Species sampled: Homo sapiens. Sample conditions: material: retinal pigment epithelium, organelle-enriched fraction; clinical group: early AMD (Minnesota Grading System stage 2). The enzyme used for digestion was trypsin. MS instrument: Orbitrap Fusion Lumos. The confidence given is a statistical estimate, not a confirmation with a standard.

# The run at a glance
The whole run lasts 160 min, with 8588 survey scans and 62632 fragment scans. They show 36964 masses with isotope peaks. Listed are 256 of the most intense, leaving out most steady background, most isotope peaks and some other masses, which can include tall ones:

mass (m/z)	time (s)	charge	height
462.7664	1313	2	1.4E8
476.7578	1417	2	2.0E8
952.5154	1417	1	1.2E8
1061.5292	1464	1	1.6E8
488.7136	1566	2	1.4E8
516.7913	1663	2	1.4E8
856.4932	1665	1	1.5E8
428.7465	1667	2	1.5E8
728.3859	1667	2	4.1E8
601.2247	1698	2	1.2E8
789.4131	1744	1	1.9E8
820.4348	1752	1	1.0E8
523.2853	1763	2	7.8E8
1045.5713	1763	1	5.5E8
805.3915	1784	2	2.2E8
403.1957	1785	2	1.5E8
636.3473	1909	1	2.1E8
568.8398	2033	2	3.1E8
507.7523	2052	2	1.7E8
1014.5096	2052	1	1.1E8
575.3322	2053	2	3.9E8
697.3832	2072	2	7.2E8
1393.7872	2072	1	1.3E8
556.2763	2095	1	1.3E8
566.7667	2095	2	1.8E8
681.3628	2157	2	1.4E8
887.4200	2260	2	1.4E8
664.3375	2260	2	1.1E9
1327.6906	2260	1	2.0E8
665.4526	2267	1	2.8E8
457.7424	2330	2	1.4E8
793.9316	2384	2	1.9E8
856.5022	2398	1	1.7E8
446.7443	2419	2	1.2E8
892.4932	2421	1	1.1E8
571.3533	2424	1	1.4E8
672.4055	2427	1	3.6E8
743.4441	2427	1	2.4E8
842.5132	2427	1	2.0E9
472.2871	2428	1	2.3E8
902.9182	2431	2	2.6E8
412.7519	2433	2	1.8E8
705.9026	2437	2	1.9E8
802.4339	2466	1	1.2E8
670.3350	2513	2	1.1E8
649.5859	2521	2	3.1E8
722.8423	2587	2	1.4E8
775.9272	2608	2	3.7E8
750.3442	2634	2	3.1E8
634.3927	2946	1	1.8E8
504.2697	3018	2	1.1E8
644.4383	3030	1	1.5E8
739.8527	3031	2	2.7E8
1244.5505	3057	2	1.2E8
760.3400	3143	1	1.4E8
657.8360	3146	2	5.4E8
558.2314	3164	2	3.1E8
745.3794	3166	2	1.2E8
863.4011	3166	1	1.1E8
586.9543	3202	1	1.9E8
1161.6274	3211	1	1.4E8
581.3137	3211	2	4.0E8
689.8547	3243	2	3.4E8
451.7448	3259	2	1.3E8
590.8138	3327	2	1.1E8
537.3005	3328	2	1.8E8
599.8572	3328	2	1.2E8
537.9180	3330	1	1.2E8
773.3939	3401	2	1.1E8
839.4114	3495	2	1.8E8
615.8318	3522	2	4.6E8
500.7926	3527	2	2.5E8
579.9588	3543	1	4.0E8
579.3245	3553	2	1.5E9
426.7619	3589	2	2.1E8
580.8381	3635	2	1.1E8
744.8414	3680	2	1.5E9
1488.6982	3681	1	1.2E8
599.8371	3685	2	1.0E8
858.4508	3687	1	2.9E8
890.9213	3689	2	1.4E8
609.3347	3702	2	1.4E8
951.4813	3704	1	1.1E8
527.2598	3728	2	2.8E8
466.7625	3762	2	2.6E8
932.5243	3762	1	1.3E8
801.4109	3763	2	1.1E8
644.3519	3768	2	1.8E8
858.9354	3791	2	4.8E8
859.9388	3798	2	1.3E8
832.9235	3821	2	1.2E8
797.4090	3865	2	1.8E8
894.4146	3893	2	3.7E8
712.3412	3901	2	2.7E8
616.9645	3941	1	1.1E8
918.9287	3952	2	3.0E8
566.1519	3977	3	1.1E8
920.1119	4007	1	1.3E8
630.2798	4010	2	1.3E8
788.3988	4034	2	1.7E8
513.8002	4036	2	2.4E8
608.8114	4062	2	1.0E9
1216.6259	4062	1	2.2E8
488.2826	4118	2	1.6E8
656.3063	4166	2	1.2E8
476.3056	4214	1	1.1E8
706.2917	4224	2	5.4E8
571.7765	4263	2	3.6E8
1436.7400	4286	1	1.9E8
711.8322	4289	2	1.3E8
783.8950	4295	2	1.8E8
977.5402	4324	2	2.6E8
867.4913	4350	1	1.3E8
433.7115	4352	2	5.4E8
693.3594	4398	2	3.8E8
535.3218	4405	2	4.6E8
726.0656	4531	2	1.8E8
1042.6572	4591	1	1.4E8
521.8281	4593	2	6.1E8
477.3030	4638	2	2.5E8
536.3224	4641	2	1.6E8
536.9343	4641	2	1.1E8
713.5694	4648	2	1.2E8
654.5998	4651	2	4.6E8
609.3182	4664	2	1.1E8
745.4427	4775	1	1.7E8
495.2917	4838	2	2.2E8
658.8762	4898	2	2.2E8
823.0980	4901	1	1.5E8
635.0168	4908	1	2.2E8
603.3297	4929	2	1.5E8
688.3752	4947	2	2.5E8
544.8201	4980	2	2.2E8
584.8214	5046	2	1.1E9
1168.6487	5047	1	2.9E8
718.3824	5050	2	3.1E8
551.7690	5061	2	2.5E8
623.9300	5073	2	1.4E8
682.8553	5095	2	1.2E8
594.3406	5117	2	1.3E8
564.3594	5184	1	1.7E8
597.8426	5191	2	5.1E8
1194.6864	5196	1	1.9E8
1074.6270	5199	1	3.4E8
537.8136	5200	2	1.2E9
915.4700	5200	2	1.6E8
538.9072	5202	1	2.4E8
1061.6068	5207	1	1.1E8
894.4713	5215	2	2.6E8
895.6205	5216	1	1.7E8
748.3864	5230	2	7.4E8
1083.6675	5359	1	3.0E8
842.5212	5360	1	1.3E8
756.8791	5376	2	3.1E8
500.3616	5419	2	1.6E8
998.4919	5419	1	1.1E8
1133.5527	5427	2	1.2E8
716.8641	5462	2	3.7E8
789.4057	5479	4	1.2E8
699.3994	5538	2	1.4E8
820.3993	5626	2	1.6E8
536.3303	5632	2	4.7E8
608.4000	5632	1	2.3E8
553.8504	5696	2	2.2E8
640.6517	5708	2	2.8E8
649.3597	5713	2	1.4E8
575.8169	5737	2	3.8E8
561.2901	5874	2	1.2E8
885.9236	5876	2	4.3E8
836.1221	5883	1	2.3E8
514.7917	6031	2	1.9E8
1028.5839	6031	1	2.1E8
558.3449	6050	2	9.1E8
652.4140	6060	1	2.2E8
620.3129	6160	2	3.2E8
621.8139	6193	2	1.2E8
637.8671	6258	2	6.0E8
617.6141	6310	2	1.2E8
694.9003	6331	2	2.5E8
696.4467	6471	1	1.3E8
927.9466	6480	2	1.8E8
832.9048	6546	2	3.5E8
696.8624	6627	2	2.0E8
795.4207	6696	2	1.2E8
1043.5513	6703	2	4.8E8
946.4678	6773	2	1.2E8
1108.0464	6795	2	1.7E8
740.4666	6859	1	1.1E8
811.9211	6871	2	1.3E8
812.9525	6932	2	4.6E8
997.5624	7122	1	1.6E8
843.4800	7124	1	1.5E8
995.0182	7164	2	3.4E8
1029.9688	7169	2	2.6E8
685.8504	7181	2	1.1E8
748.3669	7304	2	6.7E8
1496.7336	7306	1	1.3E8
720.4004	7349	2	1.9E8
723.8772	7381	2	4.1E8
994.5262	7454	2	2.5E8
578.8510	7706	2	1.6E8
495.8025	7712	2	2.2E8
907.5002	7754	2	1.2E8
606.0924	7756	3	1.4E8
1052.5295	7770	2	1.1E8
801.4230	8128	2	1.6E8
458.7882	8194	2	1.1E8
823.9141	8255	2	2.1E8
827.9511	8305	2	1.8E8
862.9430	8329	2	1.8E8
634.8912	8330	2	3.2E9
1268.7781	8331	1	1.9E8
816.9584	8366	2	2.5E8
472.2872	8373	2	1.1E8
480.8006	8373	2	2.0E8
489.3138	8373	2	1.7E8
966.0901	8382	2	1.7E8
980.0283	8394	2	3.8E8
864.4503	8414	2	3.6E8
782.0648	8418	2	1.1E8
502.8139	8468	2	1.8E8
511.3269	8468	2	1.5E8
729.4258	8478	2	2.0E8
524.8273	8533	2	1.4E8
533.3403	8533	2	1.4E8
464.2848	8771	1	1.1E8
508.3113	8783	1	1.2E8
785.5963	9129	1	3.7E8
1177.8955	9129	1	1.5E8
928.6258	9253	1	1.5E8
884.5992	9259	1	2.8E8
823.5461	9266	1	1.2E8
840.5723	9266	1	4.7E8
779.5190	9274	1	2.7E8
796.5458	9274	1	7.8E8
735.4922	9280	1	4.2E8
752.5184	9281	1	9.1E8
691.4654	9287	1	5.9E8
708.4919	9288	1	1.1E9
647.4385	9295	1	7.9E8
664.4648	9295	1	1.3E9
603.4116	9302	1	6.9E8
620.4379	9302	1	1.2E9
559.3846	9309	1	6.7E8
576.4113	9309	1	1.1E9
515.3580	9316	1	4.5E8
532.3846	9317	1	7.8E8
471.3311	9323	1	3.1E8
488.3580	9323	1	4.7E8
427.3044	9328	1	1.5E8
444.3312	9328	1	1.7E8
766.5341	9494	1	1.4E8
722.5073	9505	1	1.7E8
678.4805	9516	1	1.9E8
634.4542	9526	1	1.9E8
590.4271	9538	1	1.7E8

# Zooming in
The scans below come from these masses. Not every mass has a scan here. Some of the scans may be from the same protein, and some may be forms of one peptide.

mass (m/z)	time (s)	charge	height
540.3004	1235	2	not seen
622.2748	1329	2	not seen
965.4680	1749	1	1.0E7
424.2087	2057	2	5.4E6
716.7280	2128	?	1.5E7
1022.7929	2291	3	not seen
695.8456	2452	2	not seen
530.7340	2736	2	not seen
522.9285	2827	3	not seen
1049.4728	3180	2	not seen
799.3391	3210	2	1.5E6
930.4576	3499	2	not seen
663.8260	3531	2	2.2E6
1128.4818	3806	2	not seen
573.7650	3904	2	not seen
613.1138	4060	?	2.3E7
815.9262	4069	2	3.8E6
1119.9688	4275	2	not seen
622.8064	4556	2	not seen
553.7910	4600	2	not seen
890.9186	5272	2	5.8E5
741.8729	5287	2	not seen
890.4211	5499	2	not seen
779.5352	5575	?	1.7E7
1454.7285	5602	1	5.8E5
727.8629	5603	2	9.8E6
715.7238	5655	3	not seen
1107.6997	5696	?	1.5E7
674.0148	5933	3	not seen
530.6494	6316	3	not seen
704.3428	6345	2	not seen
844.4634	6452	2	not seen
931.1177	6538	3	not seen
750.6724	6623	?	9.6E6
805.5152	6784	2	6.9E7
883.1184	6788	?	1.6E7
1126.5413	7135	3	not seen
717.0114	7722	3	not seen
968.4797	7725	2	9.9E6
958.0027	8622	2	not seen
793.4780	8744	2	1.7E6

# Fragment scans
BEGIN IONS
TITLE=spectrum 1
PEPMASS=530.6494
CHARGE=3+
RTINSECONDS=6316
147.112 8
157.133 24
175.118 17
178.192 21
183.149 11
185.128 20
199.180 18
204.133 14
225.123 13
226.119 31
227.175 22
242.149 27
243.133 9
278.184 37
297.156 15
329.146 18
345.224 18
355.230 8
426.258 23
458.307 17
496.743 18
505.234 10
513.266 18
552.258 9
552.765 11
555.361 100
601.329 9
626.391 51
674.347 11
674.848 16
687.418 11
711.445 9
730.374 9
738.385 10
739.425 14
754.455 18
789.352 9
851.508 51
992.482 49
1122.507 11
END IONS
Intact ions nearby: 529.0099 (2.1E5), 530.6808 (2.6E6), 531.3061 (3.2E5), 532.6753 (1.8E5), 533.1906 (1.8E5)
Top candidate: ALAQEILPQAPIAVR (high, 99%)
From: Enoyl-CoA hydratase domain-containing protein 2, mitochondrial (ECHDC2, Q86YB7)
Peak identities:
  157.133 a2
  175.118 y1
  185.128 b2
  199.180 internal IL-CO
  225.123 internal EI-H2O
  226.119 internal PQ
  227.175 internal IL
  243.133 internal EI
  278.184 y5++
  297.156 internal PQA
  329.146 internal AQE
  345.224 y3
  426.258 y8++
  458.307 y4
  513.266 b5
  555.361 y5
  626.391 y6
  754.455 y7
  851.508 y8

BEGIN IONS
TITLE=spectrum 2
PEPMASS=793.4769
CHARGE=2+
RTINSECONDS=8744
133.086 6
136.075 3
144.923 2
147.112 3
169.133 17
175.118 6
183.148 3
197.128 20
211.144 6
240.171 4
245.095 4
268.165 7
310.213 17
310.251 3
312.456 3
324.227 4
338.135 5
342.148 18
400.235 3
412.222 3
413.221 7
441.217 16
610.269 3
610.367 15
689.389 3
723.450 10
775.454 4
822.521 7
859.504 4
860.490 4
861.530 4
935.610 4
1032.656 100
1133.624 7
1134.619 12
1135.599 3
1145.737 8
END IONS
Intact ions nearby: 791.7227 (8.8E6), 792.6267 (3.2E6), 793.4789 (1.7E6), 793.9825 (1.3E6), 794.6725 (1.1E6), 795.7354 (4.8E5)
Top candidate: [+42.0106]-MAPVLPLVLPLQPR (high, 99%)
From: Rod outer segment membrane protein 1 (ROM1, Q03395)
Peak identities:
  169.133 internal PV-CO
  175.118 y1
  183.148 internal LP-CO
  197.128 internal PV
  211.144 internal LP
  245.095 b2
  268.165 internal APV
  310.213 internal PVL
  324.227 internal LPL
  342.148 b3
  413.221 a4
  441.217 b4
  610.367 y5
  723.450 y6
  822.521 y7
  935.610 y8
  1032.656 y9
  1145.737 y10

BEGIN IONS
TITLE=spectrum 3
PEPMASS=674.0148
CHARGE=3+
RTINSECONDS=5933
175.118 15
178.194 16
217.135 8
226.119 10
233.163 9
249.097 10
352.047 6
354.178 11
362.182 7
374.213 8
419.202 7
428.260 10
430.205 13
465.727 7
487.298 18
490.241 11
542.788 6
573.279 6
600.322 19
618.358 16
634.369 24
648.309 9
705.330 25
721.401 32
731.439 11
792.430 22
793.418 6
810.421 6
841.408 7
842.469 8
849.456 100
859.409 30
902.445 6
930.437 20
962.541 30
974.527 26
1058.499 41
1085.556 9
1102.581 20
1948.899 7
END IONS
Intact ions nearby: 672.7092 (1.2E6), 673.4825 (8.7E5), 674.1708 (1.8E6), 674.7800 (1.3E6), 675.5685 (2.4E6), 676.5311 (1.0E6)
Top candidate: [-17.0265]-QHLGATGGPGAQLGASFLQAR (high, 99%)
From: Ceroid-lipofuscinosis neuronal protein 6 (CLN6, Q9NWW5)
Peak identities:
  175.118 y1
  226.119 internal PGA
  249.097 b2
  354.178 internal PGAQ
  362.182 b3
  374.213 y3
  419.202 b4
  430.205 b10++
  465.727 b11++
  487.298 y4
  490.241 b5
  573.279 b6-H2O
  634.369 y5
  648.309 b7
  705.330 b8
  721.401 y6
  792.430 y7
  841.408 b10-H2O
  849.456 y8
  859.409 b10
  902.445 a11
  930.437 b11
  962.541 y9
  1058.499 b12

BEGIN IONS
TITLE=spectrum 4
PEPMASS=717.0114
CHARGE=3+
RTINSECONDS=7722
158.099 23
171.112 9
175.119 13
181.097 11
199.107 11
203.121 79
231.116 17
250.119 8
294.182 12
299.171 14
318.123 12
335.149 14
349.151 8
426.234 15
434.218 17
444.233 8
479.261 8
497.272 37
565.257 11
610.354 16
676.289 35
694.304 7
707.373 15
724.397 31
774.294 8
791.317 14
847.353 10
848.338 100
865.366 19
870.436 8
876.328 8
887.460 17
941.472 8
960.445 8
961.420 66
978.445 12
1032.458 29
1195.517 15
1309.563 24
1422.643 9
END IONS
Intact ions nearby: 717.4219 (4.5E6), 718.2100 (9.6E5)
Top candidate: no reliable match

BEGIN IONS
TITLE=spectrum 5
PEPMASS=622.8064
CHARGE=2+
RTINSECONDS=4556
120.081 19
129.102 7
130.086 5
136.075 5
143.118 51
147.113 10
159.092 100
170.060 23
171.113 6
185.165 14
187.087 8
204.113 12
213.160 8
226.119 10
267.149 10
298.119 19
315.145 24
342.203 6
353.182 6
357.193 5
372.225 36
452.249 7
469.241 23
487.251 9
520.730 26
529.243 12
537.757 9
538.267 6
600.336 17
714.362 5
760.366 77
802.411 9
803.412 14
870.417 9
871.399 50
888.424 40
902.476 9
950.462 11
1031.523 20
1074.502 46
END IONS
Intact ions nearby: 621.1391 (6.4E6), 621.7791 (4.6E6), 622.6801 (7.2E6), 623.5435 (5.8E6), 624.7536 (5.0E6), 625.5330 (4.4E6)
Top candidate: GIWQC[+57.0215]LS[+27.9949]PQK (fairly high, 90%)
From: RPE-retinal G protein-coupled receptor (RGR, P47804)
Peak identities:
  129.102 y1-H2O
  130.086 y1-NH3
  143.118 a2
  147.113 y1
  159.092 imm W
  171.113 b2
  226.119 internal PQ
  315.145 internal WQ
  357.193 b3
  372.225 y3
  469.241 y4-H2O
  487.251 y4
  529.243 y8-NH3++
  537.757 y8++
  600.336 y5
  760.366 y6
  870.417 y7-H2O
  871.399 y7-NH3
  888.424 y7
  1074.502 y8

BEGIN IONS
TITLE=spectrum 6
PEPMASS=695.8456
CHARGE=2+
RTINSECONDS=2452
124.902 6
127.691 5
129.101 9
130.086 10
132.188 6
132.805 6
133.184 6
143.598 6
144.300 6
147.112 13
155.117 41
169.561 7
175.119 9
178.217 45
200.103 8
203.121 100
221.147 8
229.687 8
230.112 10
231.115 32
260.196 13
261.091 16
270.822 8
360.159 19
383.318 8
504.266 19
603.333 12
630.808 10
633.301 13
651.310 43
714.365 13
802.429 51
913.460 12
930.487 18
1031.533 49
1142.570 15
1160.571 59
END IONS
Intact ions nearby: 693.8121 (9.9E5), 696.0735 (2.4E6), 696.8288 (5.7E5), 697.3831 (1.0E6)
Top candidate: VMETQAQVDELK (high, 99%)
From: Vesicle-associated membrane protein 7 (VAMP7, P51809)
Peak identities:
  129.101 y1-H2O
  130.086 y1-NH3
  147.112 y1
  200.103 internal QA
  203.121 a2
  230.112 internal TQ
  231.115 b2
  260.196 y2
  261.091 internal ME
  360.159 b3
  504.266 y4
  603.333 y5
  714.365 y6-NH3
  802.429 y7
  913.460 y8-NH3
  930.487 y8
  1031.533 y9
  1142.570 y10-H2O
  1160.571 y10

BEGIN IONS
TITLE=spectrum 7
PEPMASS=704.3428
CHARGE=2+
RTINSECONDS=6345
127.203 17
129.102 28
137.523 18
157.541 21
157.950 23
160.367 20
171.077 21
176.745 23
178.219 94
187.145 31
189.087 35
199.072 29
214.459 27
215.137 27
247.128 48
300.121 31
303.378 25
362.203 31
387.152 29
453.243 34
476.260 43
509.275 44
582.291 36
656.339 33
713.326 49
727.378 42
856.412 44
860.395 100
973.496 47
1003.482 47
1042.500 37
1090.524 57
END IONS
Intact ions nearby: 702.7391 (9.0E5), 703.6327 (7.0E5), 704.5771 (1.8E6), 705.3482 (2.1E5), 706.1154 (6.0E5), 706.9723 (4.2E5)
Top candidate: TTIHEMFLSTLD (high, 99%)
From: Acyl-coenzyme A thioesterase 9, mitochondrial (ACOT9, Q9Y305)
Peak identities:
  247.128 y2
  453.243 b4
  582.291 b5
  713.326 b6
  860.395 b7
  1042.500 b9-H2O

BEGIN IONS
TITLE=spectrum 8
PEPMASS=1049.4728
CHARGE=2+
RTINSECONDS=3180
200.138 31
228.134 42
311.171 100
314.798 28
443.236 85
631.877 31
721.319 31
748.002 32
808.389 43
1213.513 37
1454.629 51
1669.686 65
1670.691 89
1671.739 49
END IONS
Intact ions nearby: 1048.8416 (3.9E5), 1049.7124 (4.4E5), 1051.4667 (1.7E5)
Top candidate: NLTVSQNQSEEFYN[+0.9840]GPNR (fairly high, 90%)
From: Monocarboxylate transporter 5 (SLC16A4, O15374)
Peak identities:
  200.138 a2
  228.134 b2
  311.171 b3-H2O
  443.236 y4
  721.319 y6
  1213.513 y10
  1670.691 y14

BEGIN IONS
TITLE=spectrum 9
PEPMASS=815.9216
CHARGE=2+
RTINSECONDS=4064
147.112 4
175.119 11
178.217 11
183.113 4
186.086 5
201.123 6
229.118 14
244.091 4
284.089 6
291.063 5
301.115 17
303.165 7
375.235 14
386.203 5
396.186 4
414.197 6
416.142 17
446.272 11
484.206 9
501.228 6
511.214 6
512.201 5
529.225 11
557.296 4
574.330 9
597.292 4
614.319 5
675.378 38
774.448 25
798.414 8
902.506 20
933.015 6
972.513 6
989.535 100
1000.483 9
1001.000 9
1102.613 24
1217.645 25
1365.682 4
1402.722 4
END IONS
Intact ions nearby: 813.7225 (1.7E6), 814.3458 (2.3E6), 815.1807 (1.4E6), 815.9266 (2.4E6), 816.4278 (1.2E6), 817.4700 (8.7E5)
Top candidate: IDGQDISQVTQASLR (high, 99%)
From: ATP-binding cassette sub-family B member 6 (ABCB6, Q9NP58)
Peak identities:
  175.119 y1
  186.086 internal GQ
  201.123 a2
  229.118 b2
  244.091 internal QD
  301.115 internal DGQ
  375.235 y3
  386.203 a4
  396.186 b4-H2O
  414.197 b4
  416.142 internal DGQD
  446.272 y4
  501.228 a5
  511.214 b5-H2O
  512.201 b5-NH3
  529.225 b5
  574.330 y5
  675.378 y6
  774.448 y7
  902.506 y8
  972.513 y9-NH3
  989.535 y9
  1102.613 y10
  1217.645 y11
  1402.722 y13

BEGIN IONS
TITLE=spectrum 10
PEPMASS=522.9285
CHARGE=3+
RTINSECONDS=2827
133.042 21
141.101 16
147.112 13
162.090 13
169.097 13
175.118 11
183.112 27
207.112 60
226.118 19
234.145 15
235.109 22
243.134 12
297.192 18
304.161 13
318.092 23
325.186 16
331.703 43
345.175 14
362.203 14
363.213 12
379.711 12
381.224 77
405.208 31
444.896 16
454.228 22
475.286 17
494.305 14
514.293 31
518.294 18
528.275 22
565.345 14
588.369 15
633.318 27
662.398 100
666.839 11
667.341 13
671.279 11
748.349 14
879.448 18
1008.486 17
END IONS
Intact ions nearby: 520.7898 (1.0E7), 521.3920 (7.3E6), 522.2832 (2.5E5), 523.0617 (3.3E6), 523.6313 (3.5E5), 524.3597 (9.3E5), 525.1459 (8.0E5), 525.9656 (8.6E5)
Top candidate: FSPAGVEGC[+57.0215]PALPHK (high, 99%)
From: Alpha-aminoadipic semialdehyde synthase, mitochondrial (AASS, Q9UDR5)
Peak identities:
  133.042 imm C(cam)
  141.101 internal PA-CO
  147.112 y1
  169.097 internal PA
  207.112 a2
  226.118 internal PAG
  235.109 b2
  304.161 a3
  325.186 internal PAGV
  331.703 y6++
  363.213 y3-H2O
  381.224 y3
  444.896 y13+++
  454.228 internal PAGVE
  494.305 y4
  565.345 y5
  662.398 y6
  666.839 y13++
  667.341 y13++ 13C
  879.448 y8
  1008.486 y9

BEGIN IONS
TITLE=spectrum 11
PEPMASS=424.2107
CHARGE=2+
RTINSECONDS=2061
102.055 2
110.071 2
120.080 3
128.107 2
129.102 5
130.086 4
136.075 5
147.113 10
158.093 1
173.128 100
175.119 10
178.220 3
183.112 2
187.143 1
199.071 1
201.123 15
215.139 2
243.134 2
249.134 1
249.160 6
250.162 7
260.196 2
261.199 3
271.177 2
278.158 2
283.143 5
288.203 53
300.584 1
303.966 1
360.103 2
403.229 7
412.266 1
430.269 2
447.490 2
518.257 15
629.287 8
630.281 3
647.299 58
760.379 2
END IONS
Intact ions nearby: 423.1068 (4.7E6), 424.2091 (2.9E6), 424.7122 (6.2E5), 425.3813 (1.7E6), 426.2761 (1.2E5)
Top candidate: SLEDDIR (high, 99%)
From: Annexin A4 (ANXA4, P09525)
Peak identities:
  102.055 imm E
  158.093 y1-NH3
  173.128 a2
  175.119 y1
  183.112 b2-H2O
  201.123 b2
  215.139 internal LE-CO
  243.134 internal LE
  271.177 y2-NH3
  288.203 y2
  360.103 internal EDD
  403.229 y3
  518.257 y4
  629.287 y5-H2O
  647.299 y5
  760.379 y6

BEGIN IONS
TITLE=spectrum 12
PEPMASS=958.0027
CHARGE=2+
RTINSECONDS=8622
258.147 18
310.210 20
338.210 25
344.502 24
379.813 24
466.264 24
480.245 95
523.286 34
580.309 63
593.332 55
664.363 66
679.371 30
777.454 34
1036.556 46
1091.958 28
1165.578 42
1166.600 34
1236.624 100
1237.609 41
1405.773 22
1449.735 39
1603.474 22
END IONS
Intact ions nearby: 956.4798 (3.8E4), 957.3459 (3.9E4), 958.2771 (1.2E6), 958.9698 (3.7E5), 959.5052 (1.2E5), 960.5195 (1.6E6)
Top candidate: [-17.0265]-QLIQGGVAEC[+57.0215]VLALGFEK (high, 99%)
From: Sterol carrier protein 2 (SCP2, P22307)
Peak identities:
  258.147 y2-H2O
  310.210 a3
  338.210 b3
  466.264 b4
  480.245 y4
  523.286 b5
  580.309 b6
  593.332 y5
  664.363 y6
  679.371 b7
  777.454 y7
  1036.556 y9
  1165.578 y10
  1236.624 y11
  1449.735 y14

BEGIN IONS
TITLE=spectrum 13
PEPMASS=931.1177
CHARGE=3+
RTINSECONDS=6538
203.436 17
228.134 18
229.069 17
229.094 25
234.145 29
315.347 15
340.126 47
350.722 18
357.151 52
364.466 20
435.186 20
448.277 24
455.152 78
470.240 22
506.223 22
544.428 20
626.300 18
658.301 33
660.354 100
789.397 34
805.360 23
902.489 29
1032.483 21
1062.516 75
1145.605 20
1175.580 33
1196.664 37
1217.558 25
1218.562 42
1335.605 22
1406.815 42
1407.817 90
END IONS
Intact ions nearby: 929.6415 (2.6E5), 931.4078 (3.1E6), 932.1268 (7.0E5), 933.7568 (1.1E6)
Top candidate: NNQLDPTSKEDFLNIC[+57.0215]IEPDTISK (fairly high, 90%)
From: Acylglycerol kinase, mitochondrial (AGK, Q53H12)
Peak identities:
  228.134 internal LN
  229.094 b2
  234.145 y2
  340.126 b3-NH3
  357.151 b3
  448.277 y4
  470.240 b4
  658.301 internal PTSKED
  660.354 y6
  789.397 y7
  902.489 y8
  1062.516 y9
  1175.580 y10

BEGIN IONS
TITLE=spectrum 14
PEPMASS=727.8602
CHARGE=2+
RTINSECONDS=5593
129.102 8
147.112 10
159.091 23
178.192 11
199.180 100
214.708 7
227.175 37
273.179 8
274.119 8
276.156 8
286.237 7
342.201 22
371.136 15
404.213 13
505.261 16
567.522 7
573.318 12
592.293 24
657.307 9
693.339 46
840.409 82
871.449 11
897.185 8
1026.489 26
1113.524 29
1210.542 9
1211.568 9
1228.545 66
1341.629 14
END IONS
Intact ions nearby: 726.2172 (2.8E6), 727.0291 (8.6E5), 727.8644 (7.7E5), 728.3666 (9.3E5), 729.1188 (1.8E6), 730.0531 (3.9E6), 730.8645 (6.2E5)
Top candidate: LLDSWFTSTQEK (high, 99%)
From: Protein jagunal homolog 1 (JAGN1, Q8N5M9)
Peak identities:
  129.102 y1-H2O
  147.112 y1
  159.091 imm W
  199.180 a2
  227.175 b2
  274.119 internal SW
  276.156 y2
  342.201 b3
  404.213 y3
  505.261 y4
  592.293 y5
  693.339 y6
  840.409 y7
  1026.489 y8
  1113.524 y9
  1210.542 y10-H2O
  1228.545 y10
  1341.629 y11

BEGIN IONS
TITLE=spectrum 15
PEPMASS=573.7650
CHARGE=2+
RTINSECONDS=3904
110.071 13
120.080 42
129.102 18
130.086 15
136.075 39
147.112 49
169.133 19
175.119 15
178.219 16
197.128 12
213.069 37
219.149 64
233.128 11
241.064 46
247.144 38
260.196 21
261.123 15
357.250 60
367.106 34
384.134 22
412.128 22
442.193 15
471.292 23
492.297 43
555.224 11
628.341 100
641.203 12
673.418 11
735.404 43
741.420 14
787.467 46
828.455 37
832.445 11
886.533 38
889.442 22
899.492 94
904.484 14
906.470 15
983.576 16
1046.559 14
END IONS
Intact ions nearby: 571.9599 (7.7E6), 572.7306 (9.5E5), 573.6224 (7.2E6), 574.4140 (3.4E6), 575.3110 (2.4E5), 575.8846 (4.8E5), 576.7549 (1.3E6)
Top candidate: C[+39.9949]PGNYTNPLK (medium, 75%) or another sequence or form (very low, 25%)
From: Transmembrane protein 192 (TMEM192, Q8IY95), if the peptide is right
Peak identities:
  129.102 y1-H2O
  130.086 y1-NH3
  136.075 imm Y
  147.112 y1
  213.069 a2
  241.064 b2
  260.196 y2
  357.250 y3
  384.134 a4
  412.128 b4
  471.292 y4
  735.404 y6
  889.442 y8-NH3
  906.470 y8

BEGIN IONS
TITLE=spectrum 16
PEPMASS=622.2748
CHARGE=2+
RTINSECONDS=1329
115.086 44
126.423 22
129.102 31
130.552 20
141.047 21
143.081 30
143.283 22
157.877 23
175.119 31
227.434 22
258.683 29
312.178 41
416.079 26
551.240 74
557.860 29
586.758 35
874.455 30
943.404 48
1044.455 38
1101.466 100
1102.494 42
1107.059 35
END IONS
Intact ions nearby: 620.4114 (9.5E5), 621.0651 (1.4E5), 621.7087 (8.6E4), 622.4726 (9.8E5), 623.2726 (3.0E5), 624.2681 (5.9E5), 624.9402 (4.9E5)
Top candidate: AAGTD[-18.0106]GSDFQHR (low, 40%) or AAGTDGSD[-18.0106]FQHR (low, 40%) or AAGTDGS[-18.0106]DFQHR (very low, 10%) or another sequence or form (very low, 10%)
From: Protein jagunal homolog 1 (JAGN1, Q8N5M9)
Peak identities (top candidate):
  115.086 a2
  143.081 b2
  175.119 y1
  312.178 y2
  551.240 y10++
  586.758 y11++
  943.404 y8
  1044.455 y9
  1101.466 y10

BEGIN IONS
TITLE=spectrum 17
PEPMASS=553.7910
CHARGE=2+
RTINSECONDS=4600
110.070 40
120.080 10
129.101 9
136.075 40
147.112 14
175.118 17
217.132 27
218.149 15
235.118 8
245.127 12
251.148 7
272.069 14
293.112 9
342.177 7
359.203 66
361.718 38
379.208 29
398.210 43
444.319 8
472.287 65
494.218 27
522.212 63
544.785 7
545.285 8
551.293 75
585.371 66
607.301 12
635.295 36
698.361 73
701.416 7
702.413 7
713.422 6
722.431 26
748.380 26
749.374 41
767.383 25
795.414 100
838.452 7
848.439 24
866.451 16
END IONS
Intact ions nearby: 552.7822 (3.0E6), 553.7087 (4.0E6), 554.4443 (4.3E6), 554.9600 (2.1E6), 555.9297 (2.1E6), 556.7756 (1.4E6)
Top candidate: C[+57.0215]Q[-17.0265]LHLLPSR (medium, 75%) or another sequence or form (very low, 25%)
From: Guanine nucleotide-exchange factor SEC12 (PREB, Q9HCU5), if the peptide is right
Peak identities:
  110.070 imm H
  175.118 y1
  245.127 y2-NH3
  251.148 internal LH
  272.069 b2
  342.177 y3-NH3
  359.203 y3
  361.718 y6++
  472.287 y4
  494.218 a4
  522.212 b4
  544.785 precursor-H2O++
  545.285 precursor-H2O++ 13C
  585.371 y5
  607.301 a5
  635.295 b5
  722.431 y6
  748.380 b6

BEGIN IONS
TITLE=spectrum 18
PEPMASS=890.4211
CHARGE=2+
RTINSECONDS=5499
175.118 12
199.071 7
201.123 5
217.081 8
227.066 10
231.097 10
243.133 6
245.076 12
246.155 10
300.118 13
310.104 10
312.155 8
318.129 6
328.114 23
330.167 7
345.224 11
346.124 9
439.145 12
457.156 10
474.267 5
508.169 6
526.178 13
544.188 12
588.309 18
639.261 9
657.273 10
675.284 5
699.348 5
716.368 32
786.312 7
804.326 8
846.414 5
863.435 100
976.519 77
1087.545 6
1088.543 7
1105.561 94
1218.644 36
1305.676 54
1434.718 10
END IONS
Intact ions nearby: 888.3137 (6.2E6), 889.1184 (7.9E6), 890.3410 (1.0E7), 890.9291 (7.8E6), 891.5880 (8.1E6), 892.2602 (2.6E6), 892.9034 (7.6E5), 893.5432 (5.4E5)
Top candidate: EDTESLEIFQNEVAR (high, 99%)
From: Endoplasmic reticulum resident protein 44 (ERP44, Q9BS26)
Peak identities:
  175.118 y1
  201.123 internal SL
  217.081 a2
  227.066 b2-H2O
  231.097 internal TE
  243.133 internal LE
  245.076 b2
  246.155 y2
  312.155 internal ESL-H2O
  318.129 a3
  328.114 b3-H2O
  330.167 internal ESL
  345.224 y3
  346.124 b3
  457.156 b4-H2O
  474.267 y4
  544.188 b5-H2O
  588.309 y5
  657.273 b6-H2O
  675.284 b6
  716.368 y6
  786.312 b7-H2O
  804.326 b7
  846.414 y7-NH3
  863.435 y7
  976.519 y8
  1087.545 y9-H2O
  1088.543 y9-NH3
  1105.561 y9
  1218.644 y10
  1305.676 y11
  1434.718 y12

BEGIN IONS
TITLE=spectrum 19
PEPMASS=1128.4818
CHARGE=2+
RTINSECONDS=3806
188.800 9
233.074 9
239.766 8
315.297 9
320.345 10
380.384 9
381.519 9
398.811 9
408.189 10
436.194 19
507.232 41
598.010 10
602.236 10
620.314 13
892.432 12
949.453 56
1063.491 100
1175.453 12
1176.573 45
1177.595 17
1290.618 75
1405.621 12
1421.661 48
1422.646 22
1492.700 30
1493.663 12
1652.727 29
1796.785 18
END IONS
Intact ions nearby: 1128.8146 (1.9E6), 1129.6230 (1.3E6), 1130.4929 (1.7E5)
Top candidate: EGIC[+57.0215]GSC[+57.0215]AMNINGGNTLAC[+57.0215]TR (high, 99%)
From: Succinate dehydrogenase [ubiquinone] iron-sulfur subunit, mitochondrial (SDHB, P21912)
Peak identities:
  436.194 y3
  507.232 y4
  620.314 y5
  892.432 y8
  949.453 y9
  1063.491 y10
  1175.453 b11-H2O
  1176.573 y11
  1290.618 y12
  1421.661 y13
  1492.700 y14
  1652.727 y15
  1796.785 y17

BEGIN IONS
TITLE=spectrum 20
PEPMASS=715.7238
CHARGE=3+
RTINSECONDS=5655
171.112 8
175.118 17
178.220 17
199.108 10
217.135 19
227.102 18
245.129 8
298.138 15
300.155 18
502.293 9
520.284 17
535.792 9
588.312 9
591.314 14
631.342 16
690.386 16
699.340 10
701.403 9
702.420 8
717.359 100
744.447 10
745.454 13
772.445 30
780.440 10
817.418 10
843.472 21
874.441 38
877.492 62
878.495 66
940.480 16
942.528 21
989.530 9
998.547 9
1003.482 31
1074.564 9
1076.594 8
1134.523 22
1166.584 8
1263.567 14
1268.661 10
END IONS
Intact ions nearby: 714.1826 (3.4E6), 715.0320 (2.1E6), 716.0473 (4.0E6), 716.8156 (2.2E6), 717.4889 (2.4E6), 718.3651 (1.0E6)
Top candidate: APPRPGPVPEAAQPFLFTPR (fairly high, 90%)
From: Myosin-14 (MYH14, Q7Z406)
Peak identities:
  175.118 y1
  298.138 internal PEA
  520.284 y4
  744.447 a8
  772.445 b8
  780.440 y6
  877.492 y7
  878.495 y7 13C
  998.547 b10
  1076.594 y9
  1268.661 b13

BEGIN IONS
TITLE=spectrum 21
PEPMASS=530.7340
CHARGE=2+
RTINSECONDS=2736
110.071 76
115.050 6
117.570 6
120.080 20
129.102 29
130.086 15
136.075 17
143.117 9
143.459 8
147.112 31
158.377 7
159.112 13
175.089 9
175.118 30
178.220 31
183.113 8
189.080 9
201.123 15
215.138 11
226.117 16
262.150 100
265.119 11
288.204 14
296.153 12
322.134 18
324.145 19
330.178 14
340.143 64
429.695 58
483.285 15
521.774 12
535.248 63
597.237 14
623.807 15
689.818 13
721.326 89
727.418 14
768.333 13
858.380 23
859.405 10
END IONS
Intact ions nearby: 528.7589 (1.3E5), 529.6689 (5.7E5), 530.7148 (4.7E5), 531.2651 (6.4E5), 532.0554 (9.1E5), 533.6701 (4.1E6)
Top candidate: AMHWGTDSR (high, 99%)
From: Guanine nucleotide-binding protein G(I)/G(S)/G(T) subunit beta-1 (GNB1, P62873) (or a close relative)
Peak identities:
  110.071 imm H
  175.089 a2
  175.118 y1
  262.150 y2
  322.134 b3-H2O
  324.145 internal HW
  340.143 b3
  429.695 y7++
  535.248 y5
  721.326 y6
  858.380 y7

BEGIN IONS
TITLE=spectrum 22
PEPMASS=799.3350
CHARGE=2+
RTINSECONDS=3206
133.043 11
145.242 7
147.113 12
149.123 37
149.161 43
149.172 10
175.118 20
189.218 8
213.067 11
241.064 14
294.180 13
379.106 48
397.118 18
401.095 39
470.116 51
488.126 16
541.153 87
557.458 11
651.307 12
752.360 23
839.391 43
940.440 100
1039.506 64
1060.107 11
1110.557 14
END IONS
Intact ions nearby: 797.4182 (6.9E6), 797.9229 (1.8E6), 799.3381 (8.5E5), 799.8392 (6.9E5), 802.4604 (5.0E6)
Top candidate: C[+39.9949]PC[+57.0215]SAVTSTGSC[+57.0215]SIK (medium, 75%) or another sequence or form (very low, 25%)
From: Multiple epidermal growth factor-like domains protein 9 (MEGF9, Q9H1U4), if the peptide is right
Peak identities:
  133.043 imm C(cam)
  147.113 y1
  213.067 a2
  241.064 b2
  401.095 b3
  470.116 b4-H2O
  488.126 b4
  541.153 b5-H2O
  651.307 y6
  752.360 y7
  839.391 y8
  940.440 y9
  1039.506 y10

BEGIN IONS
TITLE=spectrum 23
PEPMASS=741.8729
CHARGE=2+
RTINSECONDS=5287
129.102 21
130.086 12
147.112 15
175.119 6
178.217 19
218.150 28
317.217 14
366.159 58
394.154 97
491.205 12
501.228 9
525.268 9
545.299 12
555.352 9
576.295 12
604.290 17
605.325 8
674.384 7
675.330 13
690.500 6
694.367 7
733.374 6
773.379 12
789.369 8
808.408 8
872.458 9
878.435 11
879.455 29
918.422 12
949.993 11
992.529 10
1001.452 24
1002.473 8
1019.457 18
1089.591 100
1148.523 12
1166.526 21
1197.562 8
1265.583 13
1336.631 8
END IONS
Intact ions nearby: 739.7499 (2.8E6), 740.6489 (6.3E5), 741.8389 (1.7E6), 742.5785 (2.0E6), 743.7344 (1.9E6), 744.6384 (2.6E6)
Top candidate: C[+39.9949]LHPLANETFVAK (medium, 70%) or another sequence or form (very low, 30%)
From: Four and a half LIM domains protein 1 (FHL1, Q13642), if the peptide is right
Peak identities:
  129.102 y1-H2O
  130.086 y1-NH3
  147.112 y1
  218.150 y2
  317.217 y3
  366.159 a3
  394.154 b3
  491.205 b4
  501.228 b9-H2O++
  525.268 internal PLANE
  545.299 y10++
  576.295 a5
  604.290 b5
  675.330 b6
  789.369 b7
  879.455 y8
  992.529 y9
  1001.452 b9-H2O
  1019.457 b9
  1089.591 y10
  1148.523 b10-H2O
  1166.526 b10
  1265.583 b11
  1336.631 b12

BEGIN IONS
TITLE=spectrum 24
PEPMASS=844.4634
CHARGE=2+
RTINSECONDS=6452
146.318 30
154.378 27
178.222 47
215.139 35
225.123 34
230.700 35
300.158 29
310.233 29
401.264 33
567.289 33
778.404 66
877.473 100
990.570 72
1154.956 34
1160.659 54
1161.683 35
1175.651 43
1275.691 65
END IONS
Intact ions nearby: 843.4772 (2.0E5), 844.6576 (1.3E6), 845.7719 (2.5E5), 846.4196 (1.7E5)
Top candidate: ELGIDGLIVTNTTVSR (fairly high, 90%)
From: Dihydroorotate dehydrogenase (quinone), mitochondrial (DHODH, Q02127)
Peak identities:
  215.139 a2
  225.123 b2-H2O
  300.158 b3
  778.404 y7
  877.473 y8
  990.570 y9
  1160.659 y11
  1275.691 y12

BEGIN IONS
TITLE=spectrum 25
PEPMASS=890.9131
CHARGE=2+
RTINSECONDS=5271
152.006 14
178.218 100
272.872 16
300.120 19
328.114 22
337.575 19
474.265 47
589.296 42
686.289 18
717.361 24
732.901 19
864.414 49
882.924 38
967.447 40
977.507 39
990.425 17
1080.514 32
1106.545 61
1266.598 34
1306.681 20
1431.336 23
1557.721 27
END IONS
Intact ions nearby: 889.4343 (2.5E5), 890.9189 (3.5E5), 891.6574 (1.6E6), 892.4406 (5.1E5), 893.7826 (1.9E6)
Compared with scan 18, the neutral mass is about 0.98 Da heavier. The peaks in common include that scan's y4. Shifted by that mass: that scan's y5 to 589.296, y6 to 717.361, y7 to 864.414, y8 to 977.507, y9 to 1106.545.
Top candidate: EDTESLEIFQN[+0.9840]EVAR (high, 98%)
From: Endoplasmic reticulum resident protein 44 (ERP44, Q9BS26)
Peak identities:
  328.114 b3-H2O
  474.265 y4
  589.296 y5
  717.361 y6
  864.414 y7
  977.507 y8
  1106.545 y9
  1306.681 y11

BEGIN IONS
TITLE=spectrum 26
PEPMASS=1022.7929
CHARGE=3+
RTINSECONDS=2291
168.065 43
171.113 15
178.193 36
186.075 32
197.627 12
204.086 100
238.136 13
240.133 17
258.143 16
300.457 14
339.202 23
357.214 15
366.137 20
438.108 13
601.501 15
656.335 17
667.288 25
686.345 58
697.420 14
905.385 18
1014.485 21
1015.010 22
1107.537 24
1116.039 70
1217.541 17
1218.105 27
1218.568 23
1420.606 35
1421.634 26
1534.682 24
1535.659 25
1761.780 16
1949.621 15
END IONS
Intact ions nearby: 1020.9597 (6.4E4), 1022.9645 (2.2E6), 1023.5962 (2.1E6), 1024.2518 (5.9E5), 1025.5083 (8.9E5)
Top candidate: VASVININPNTTHSTGSC[+57.0215]R, glycosylated (about 1038 Da of glycan, composition uncertain) (fairly high, 90%)
From: Lysosome-associated membrane glycoprotein 2 (LAMP2, P13473)
Peak identities:
  168.065 HexNAc-2H2O
  171.113 b2
  186.075 HexNAc-H2O
  204.086 HexNAc
  240.133 b3-H2O
  258.143 b3
  339.202 b4-H2O
  357.214 b4
  366.137 HexHexNAc
  667.288 y6
  697.420 b7
  905.385 y8
  1014.485 Y0++
  1116.039 Y1++
  1217.541 y11

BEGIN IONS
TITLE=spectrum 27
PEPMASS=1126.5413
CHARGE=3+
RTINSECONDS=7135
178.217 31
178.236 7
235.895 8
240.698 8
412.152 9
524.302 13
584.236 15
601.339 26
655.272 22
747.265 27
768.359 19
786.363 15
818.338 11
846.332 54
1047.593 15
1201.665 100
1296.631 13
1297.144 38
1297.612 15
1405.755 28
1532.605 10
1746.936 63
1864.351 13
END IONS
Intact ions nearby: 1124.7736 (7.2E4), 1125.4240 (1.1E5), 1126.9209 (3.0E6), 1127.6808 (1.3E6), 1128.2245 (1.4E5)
Top candidate: no reliable match

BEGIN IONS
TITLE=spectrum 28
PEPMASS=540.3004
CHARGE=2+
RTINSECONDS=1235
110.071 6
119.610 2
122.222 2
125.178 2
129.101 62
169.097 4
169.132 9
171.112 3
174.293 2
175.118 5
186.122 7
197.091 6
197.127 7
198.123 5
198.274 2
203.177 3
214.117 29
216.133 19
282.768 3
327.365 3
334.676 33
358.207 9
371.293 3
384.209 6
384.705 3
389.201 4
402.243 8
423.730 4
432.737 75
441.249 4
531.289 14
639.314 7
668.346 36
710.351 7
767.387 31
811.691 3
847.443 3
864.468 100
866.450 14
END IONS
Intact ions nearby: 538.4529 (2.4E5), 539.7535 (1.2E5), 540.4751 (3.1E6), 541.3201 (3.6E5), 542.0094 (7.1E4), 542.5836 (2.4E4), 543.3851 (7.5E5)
Top candidate: SKPVHELNR (high, 99%)
From: Matrix Gla protein (MGP, P08493)
Peak identities:
  110.071 imm H
  169.132 internal PV-CO
  175.118 y1
  197.127 internal PV
  198.123 b2-H2O
  216.133 b2
  334.676 y5++
  384.209 y6++
  402.243 y3
  423.730 y7-H2O++
  432.737 y7++
  531.289 y4
  668.346 y5
  847.443 y7-NH3
  864.468 y7

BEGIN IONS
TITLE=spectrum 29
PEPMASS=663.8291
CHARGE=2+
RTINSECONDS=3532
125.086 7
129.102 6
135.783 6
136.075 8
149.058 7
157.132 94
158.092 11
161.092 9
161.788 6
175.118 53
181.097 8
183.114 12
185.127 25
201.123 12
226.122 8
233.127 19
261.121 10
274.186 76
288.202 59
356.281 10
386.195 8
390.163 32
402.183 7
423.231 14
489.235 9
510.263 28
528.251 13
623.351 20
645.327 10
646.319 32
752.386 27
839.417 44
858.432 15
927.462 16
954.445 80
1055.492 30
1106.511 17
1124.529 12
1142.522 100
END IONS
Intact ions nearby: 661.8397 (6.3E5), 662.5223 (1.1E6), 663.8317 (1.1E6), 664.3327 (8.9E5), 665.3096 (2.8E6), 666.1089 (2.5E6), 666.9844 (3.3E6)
Top candidate: AISTN[+0.9840]SELSTFR (high, 99%)
From: Collectin-12 (COLEC12, Q5KU26)
Peak identities:
  157.132 a2
  158.092 y1-NH3
  175.118 y1
  185.127 b2
  201.123 internal IS
  423.231 y3
  510.263 y4
  528.251 y9++
  623.351 y5
  752.386 y6
  839.417 y7
  954.445 y8
  1055.492 y9
  1142.522 y10

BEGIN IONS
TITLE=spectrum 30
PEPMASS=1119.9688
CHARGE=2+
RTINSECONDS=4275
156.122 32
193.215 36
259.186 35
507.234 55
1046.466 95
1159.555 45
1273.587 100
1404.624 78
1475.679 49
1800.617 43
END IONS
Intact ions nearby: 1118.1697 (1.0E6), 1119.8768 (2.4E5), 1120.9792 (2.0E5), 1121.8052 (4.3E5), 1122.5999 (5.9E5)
Top candidate: EGIC[+57.0215]GSC[+57.0215]AMNIN[-17.0265]GGNTLAC[+57.0215]TR (very low, 20%) or EGIC[+57.0215]GSC[+57.0215]AMNINGGN[-17.0265]TLAC[+57.0215]TR (very low, 20%) or another sequence or form (low, 60%)
From: Succinate dehydrogenase [ubiquinone] iron-sulfur subunit, mitochondrial (SDHB, P21912), if the peptide is right
Peak identities (top candidate):
  507.234 y4
  1046.466 y10
  1159.555 y11
  1273.587 y12
  1404.624 y13
  1475.679 y14

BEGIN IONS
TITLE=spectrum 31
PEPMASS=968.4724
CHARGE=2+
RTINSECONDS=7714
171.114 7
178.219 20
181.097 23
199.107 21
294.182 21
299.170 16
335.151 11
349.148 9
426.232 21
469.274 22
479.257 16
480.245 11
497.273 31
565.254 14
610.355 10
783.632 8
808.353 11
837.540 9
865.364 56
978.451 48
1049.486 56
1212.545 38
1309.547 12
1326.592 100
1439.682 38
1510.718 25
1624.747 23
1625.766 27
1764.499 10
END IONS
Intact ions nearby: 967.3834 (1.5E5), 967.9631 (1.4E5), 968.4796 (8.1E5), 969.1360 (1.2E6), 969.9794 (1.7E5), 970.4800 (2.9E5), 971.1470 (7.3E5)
Top candidate: PTINAINYALGNEMVC[+57.0215]R (high, 99%)
From: RPE-retinal G protein-coupled receptor (RGR, P47804)
Peak identities:
  171.114 a2
  181.097 b2-H2O
  199.107 b2
  294.182 b3-H2O
  299.170 internal INA
  335.151 y2
  349.148 internal NYA
  426.232 b4
  469.274 a5
  479.257 b5-H2O
  480.245 b5-NH3
  497.273 b5
  565.254 y4
  610.355 b6
  808.353 y6
  865.364 y7
  978.451 y8
  1049.486 y9
  1212.545 y10
  1309.547 y11-NH3
  1326.592 y11
  1439.682 y12
  1510.718 y13
  1624.747 y14

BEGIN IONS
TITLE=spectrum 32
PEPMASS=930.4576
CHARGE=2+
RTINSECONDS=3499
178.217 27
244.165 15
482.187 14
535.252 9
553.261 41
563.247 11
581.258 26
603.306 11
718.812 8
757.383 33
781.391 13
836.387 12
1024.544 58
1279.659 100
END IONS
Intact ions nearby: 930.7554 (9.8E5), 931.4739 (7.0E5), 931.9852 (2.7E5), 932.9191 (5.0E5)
Top candidate: PDDGPVPGTPGLPGSTGNPK (fairly high, 90%)
From: Protein spinster homolog 1 (SPNS1, Q9H2V7)
Peak identities:
  244.165 y2
  482.187 b5
  553.261 a6
  563.247 b6-H2O
  581.258 b6
  603.306 y6
  757.383 y8
  836.387 b9
  1024.544 y11
  1279.659 y14

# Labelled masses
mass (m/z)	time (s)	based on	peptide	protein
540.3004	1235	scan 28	SKPVHELNR	MGP
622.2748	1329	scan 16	AAGTD[-18.0106]GSDFQHR (site uncertain)	JAGN1
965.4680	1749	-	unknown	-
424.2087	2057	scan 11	SLEDDIR	ANXA4
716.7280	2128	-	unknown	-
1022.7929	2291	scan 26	VASVININPNTTHSTGSC[+57.0215]R carrying about 1038 Da of N-glycan of unsettled composition	LAMP2
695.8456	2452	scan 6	VMETQAQVDELK	VAMP7
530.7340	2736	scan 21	AMHWGTDSR	GNB1 (or a close relative)
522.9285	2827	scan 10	FSPAGVEGC[+57.0215]PALPHK	AASS
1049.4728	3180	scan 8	NLTVSQNQSEEFYN[+0.9840]GPNR	SLC16A4
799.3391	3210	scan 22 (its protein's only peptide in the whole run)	C[+39.9949]PC[+57.0215]SAVTSTGSC[+57.0215]SIK (uncertain)	MEGF9, if the peptide is right (rests on one peptide)
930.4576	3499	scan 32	PDDGPVPGTPGLPGSTGNPK	SPNS1
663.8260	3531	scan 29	AISTN[+0.9840]SELSTFR	COLEC12
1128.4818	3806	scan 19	EGIC[+57.0215]GSC[+57.0215]AMNINGGNTLAC[+57.0215]TR	SDHB
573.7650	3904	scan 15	C[+39.9949]PGNYTNPLK (uncertain)	TMEM192, if the peptide is right
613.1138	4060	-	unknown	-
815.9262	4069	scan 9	IDGQDISQVTQASLR	ABCB6
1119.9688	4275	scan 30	EGIC[+57.0215]GSC[+57.0215]AMNIN[-17.0265]GGNTLAC[+57.0215]TR (only a guess)	SDHB, if the peptide is right
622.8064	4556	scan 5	GIWQC[+57.0215]LS[+27.9949]PQK	RGR
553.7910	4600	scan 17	C[+57.0215]Q[-17.0265]LHLLPSR (uncertain)	PREB, if the peptide is right
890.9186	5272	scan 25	EDTESLEIFQN[+0.9840]EVAR	ERP44
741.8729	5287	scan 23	C[+39.9949]LHPLANETFVAK (uncertain)	FHL1, if the peptide is right
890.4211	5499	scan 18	EDTESLEIFQNEVAR	ERP44
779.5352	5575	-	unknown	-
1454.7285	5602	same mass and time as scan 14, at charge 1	LLDSWFTSTQEK	JAGN1
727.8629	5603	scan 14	LLDSWFTSTQEK	JAGN1
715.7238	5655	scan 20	APPRPGPVPEAAQPFLFTPR	MYH14
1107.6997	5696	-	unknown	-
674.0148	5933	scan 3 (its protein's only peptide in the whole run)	[-17.0265]-QHLGATGGPGAQLGASFLQAR	CLN6 (rests on one peptide)
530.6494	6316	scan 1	ALAQEILPQAPIAVR	ECHDC2
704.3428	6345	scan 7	TTIHEMFLSTLD	ACOT9
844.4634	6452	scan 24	ELGIDGLIVTNTTVSR	DHODH
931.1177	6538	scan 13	NNQLDPTSKEDFLNIC[+57.0215]IEPDTISK	AGK
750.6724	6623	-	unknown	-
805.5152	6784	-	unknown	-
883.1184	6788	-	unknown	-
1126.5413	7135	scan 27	unknown	-
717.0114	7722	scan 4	unknown	-
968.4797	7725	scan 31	PTINAINYALGNEMVC[+57.0215]R	RGR
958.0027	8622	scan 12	[-17.0265]-QLIQGGVAEC[+57.0215]VLALGFEK	SCP2
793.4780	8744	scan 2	[+42.0106]-MAPVLPLVLPLQPR	ROM1

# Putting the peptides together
- Scans 5 and 31: 2 peptides of RPE-retinal G protein-coupled receptor (RGR, P47804). These scans cover residues 258-284 of its 291 residues.
- Scans 14 and 16: 2 peptides of Protein jagunal homolog 1 (JAGN1, Q8N5M9). These scans cover residues 9-20 and 169-180 of its 183 residues.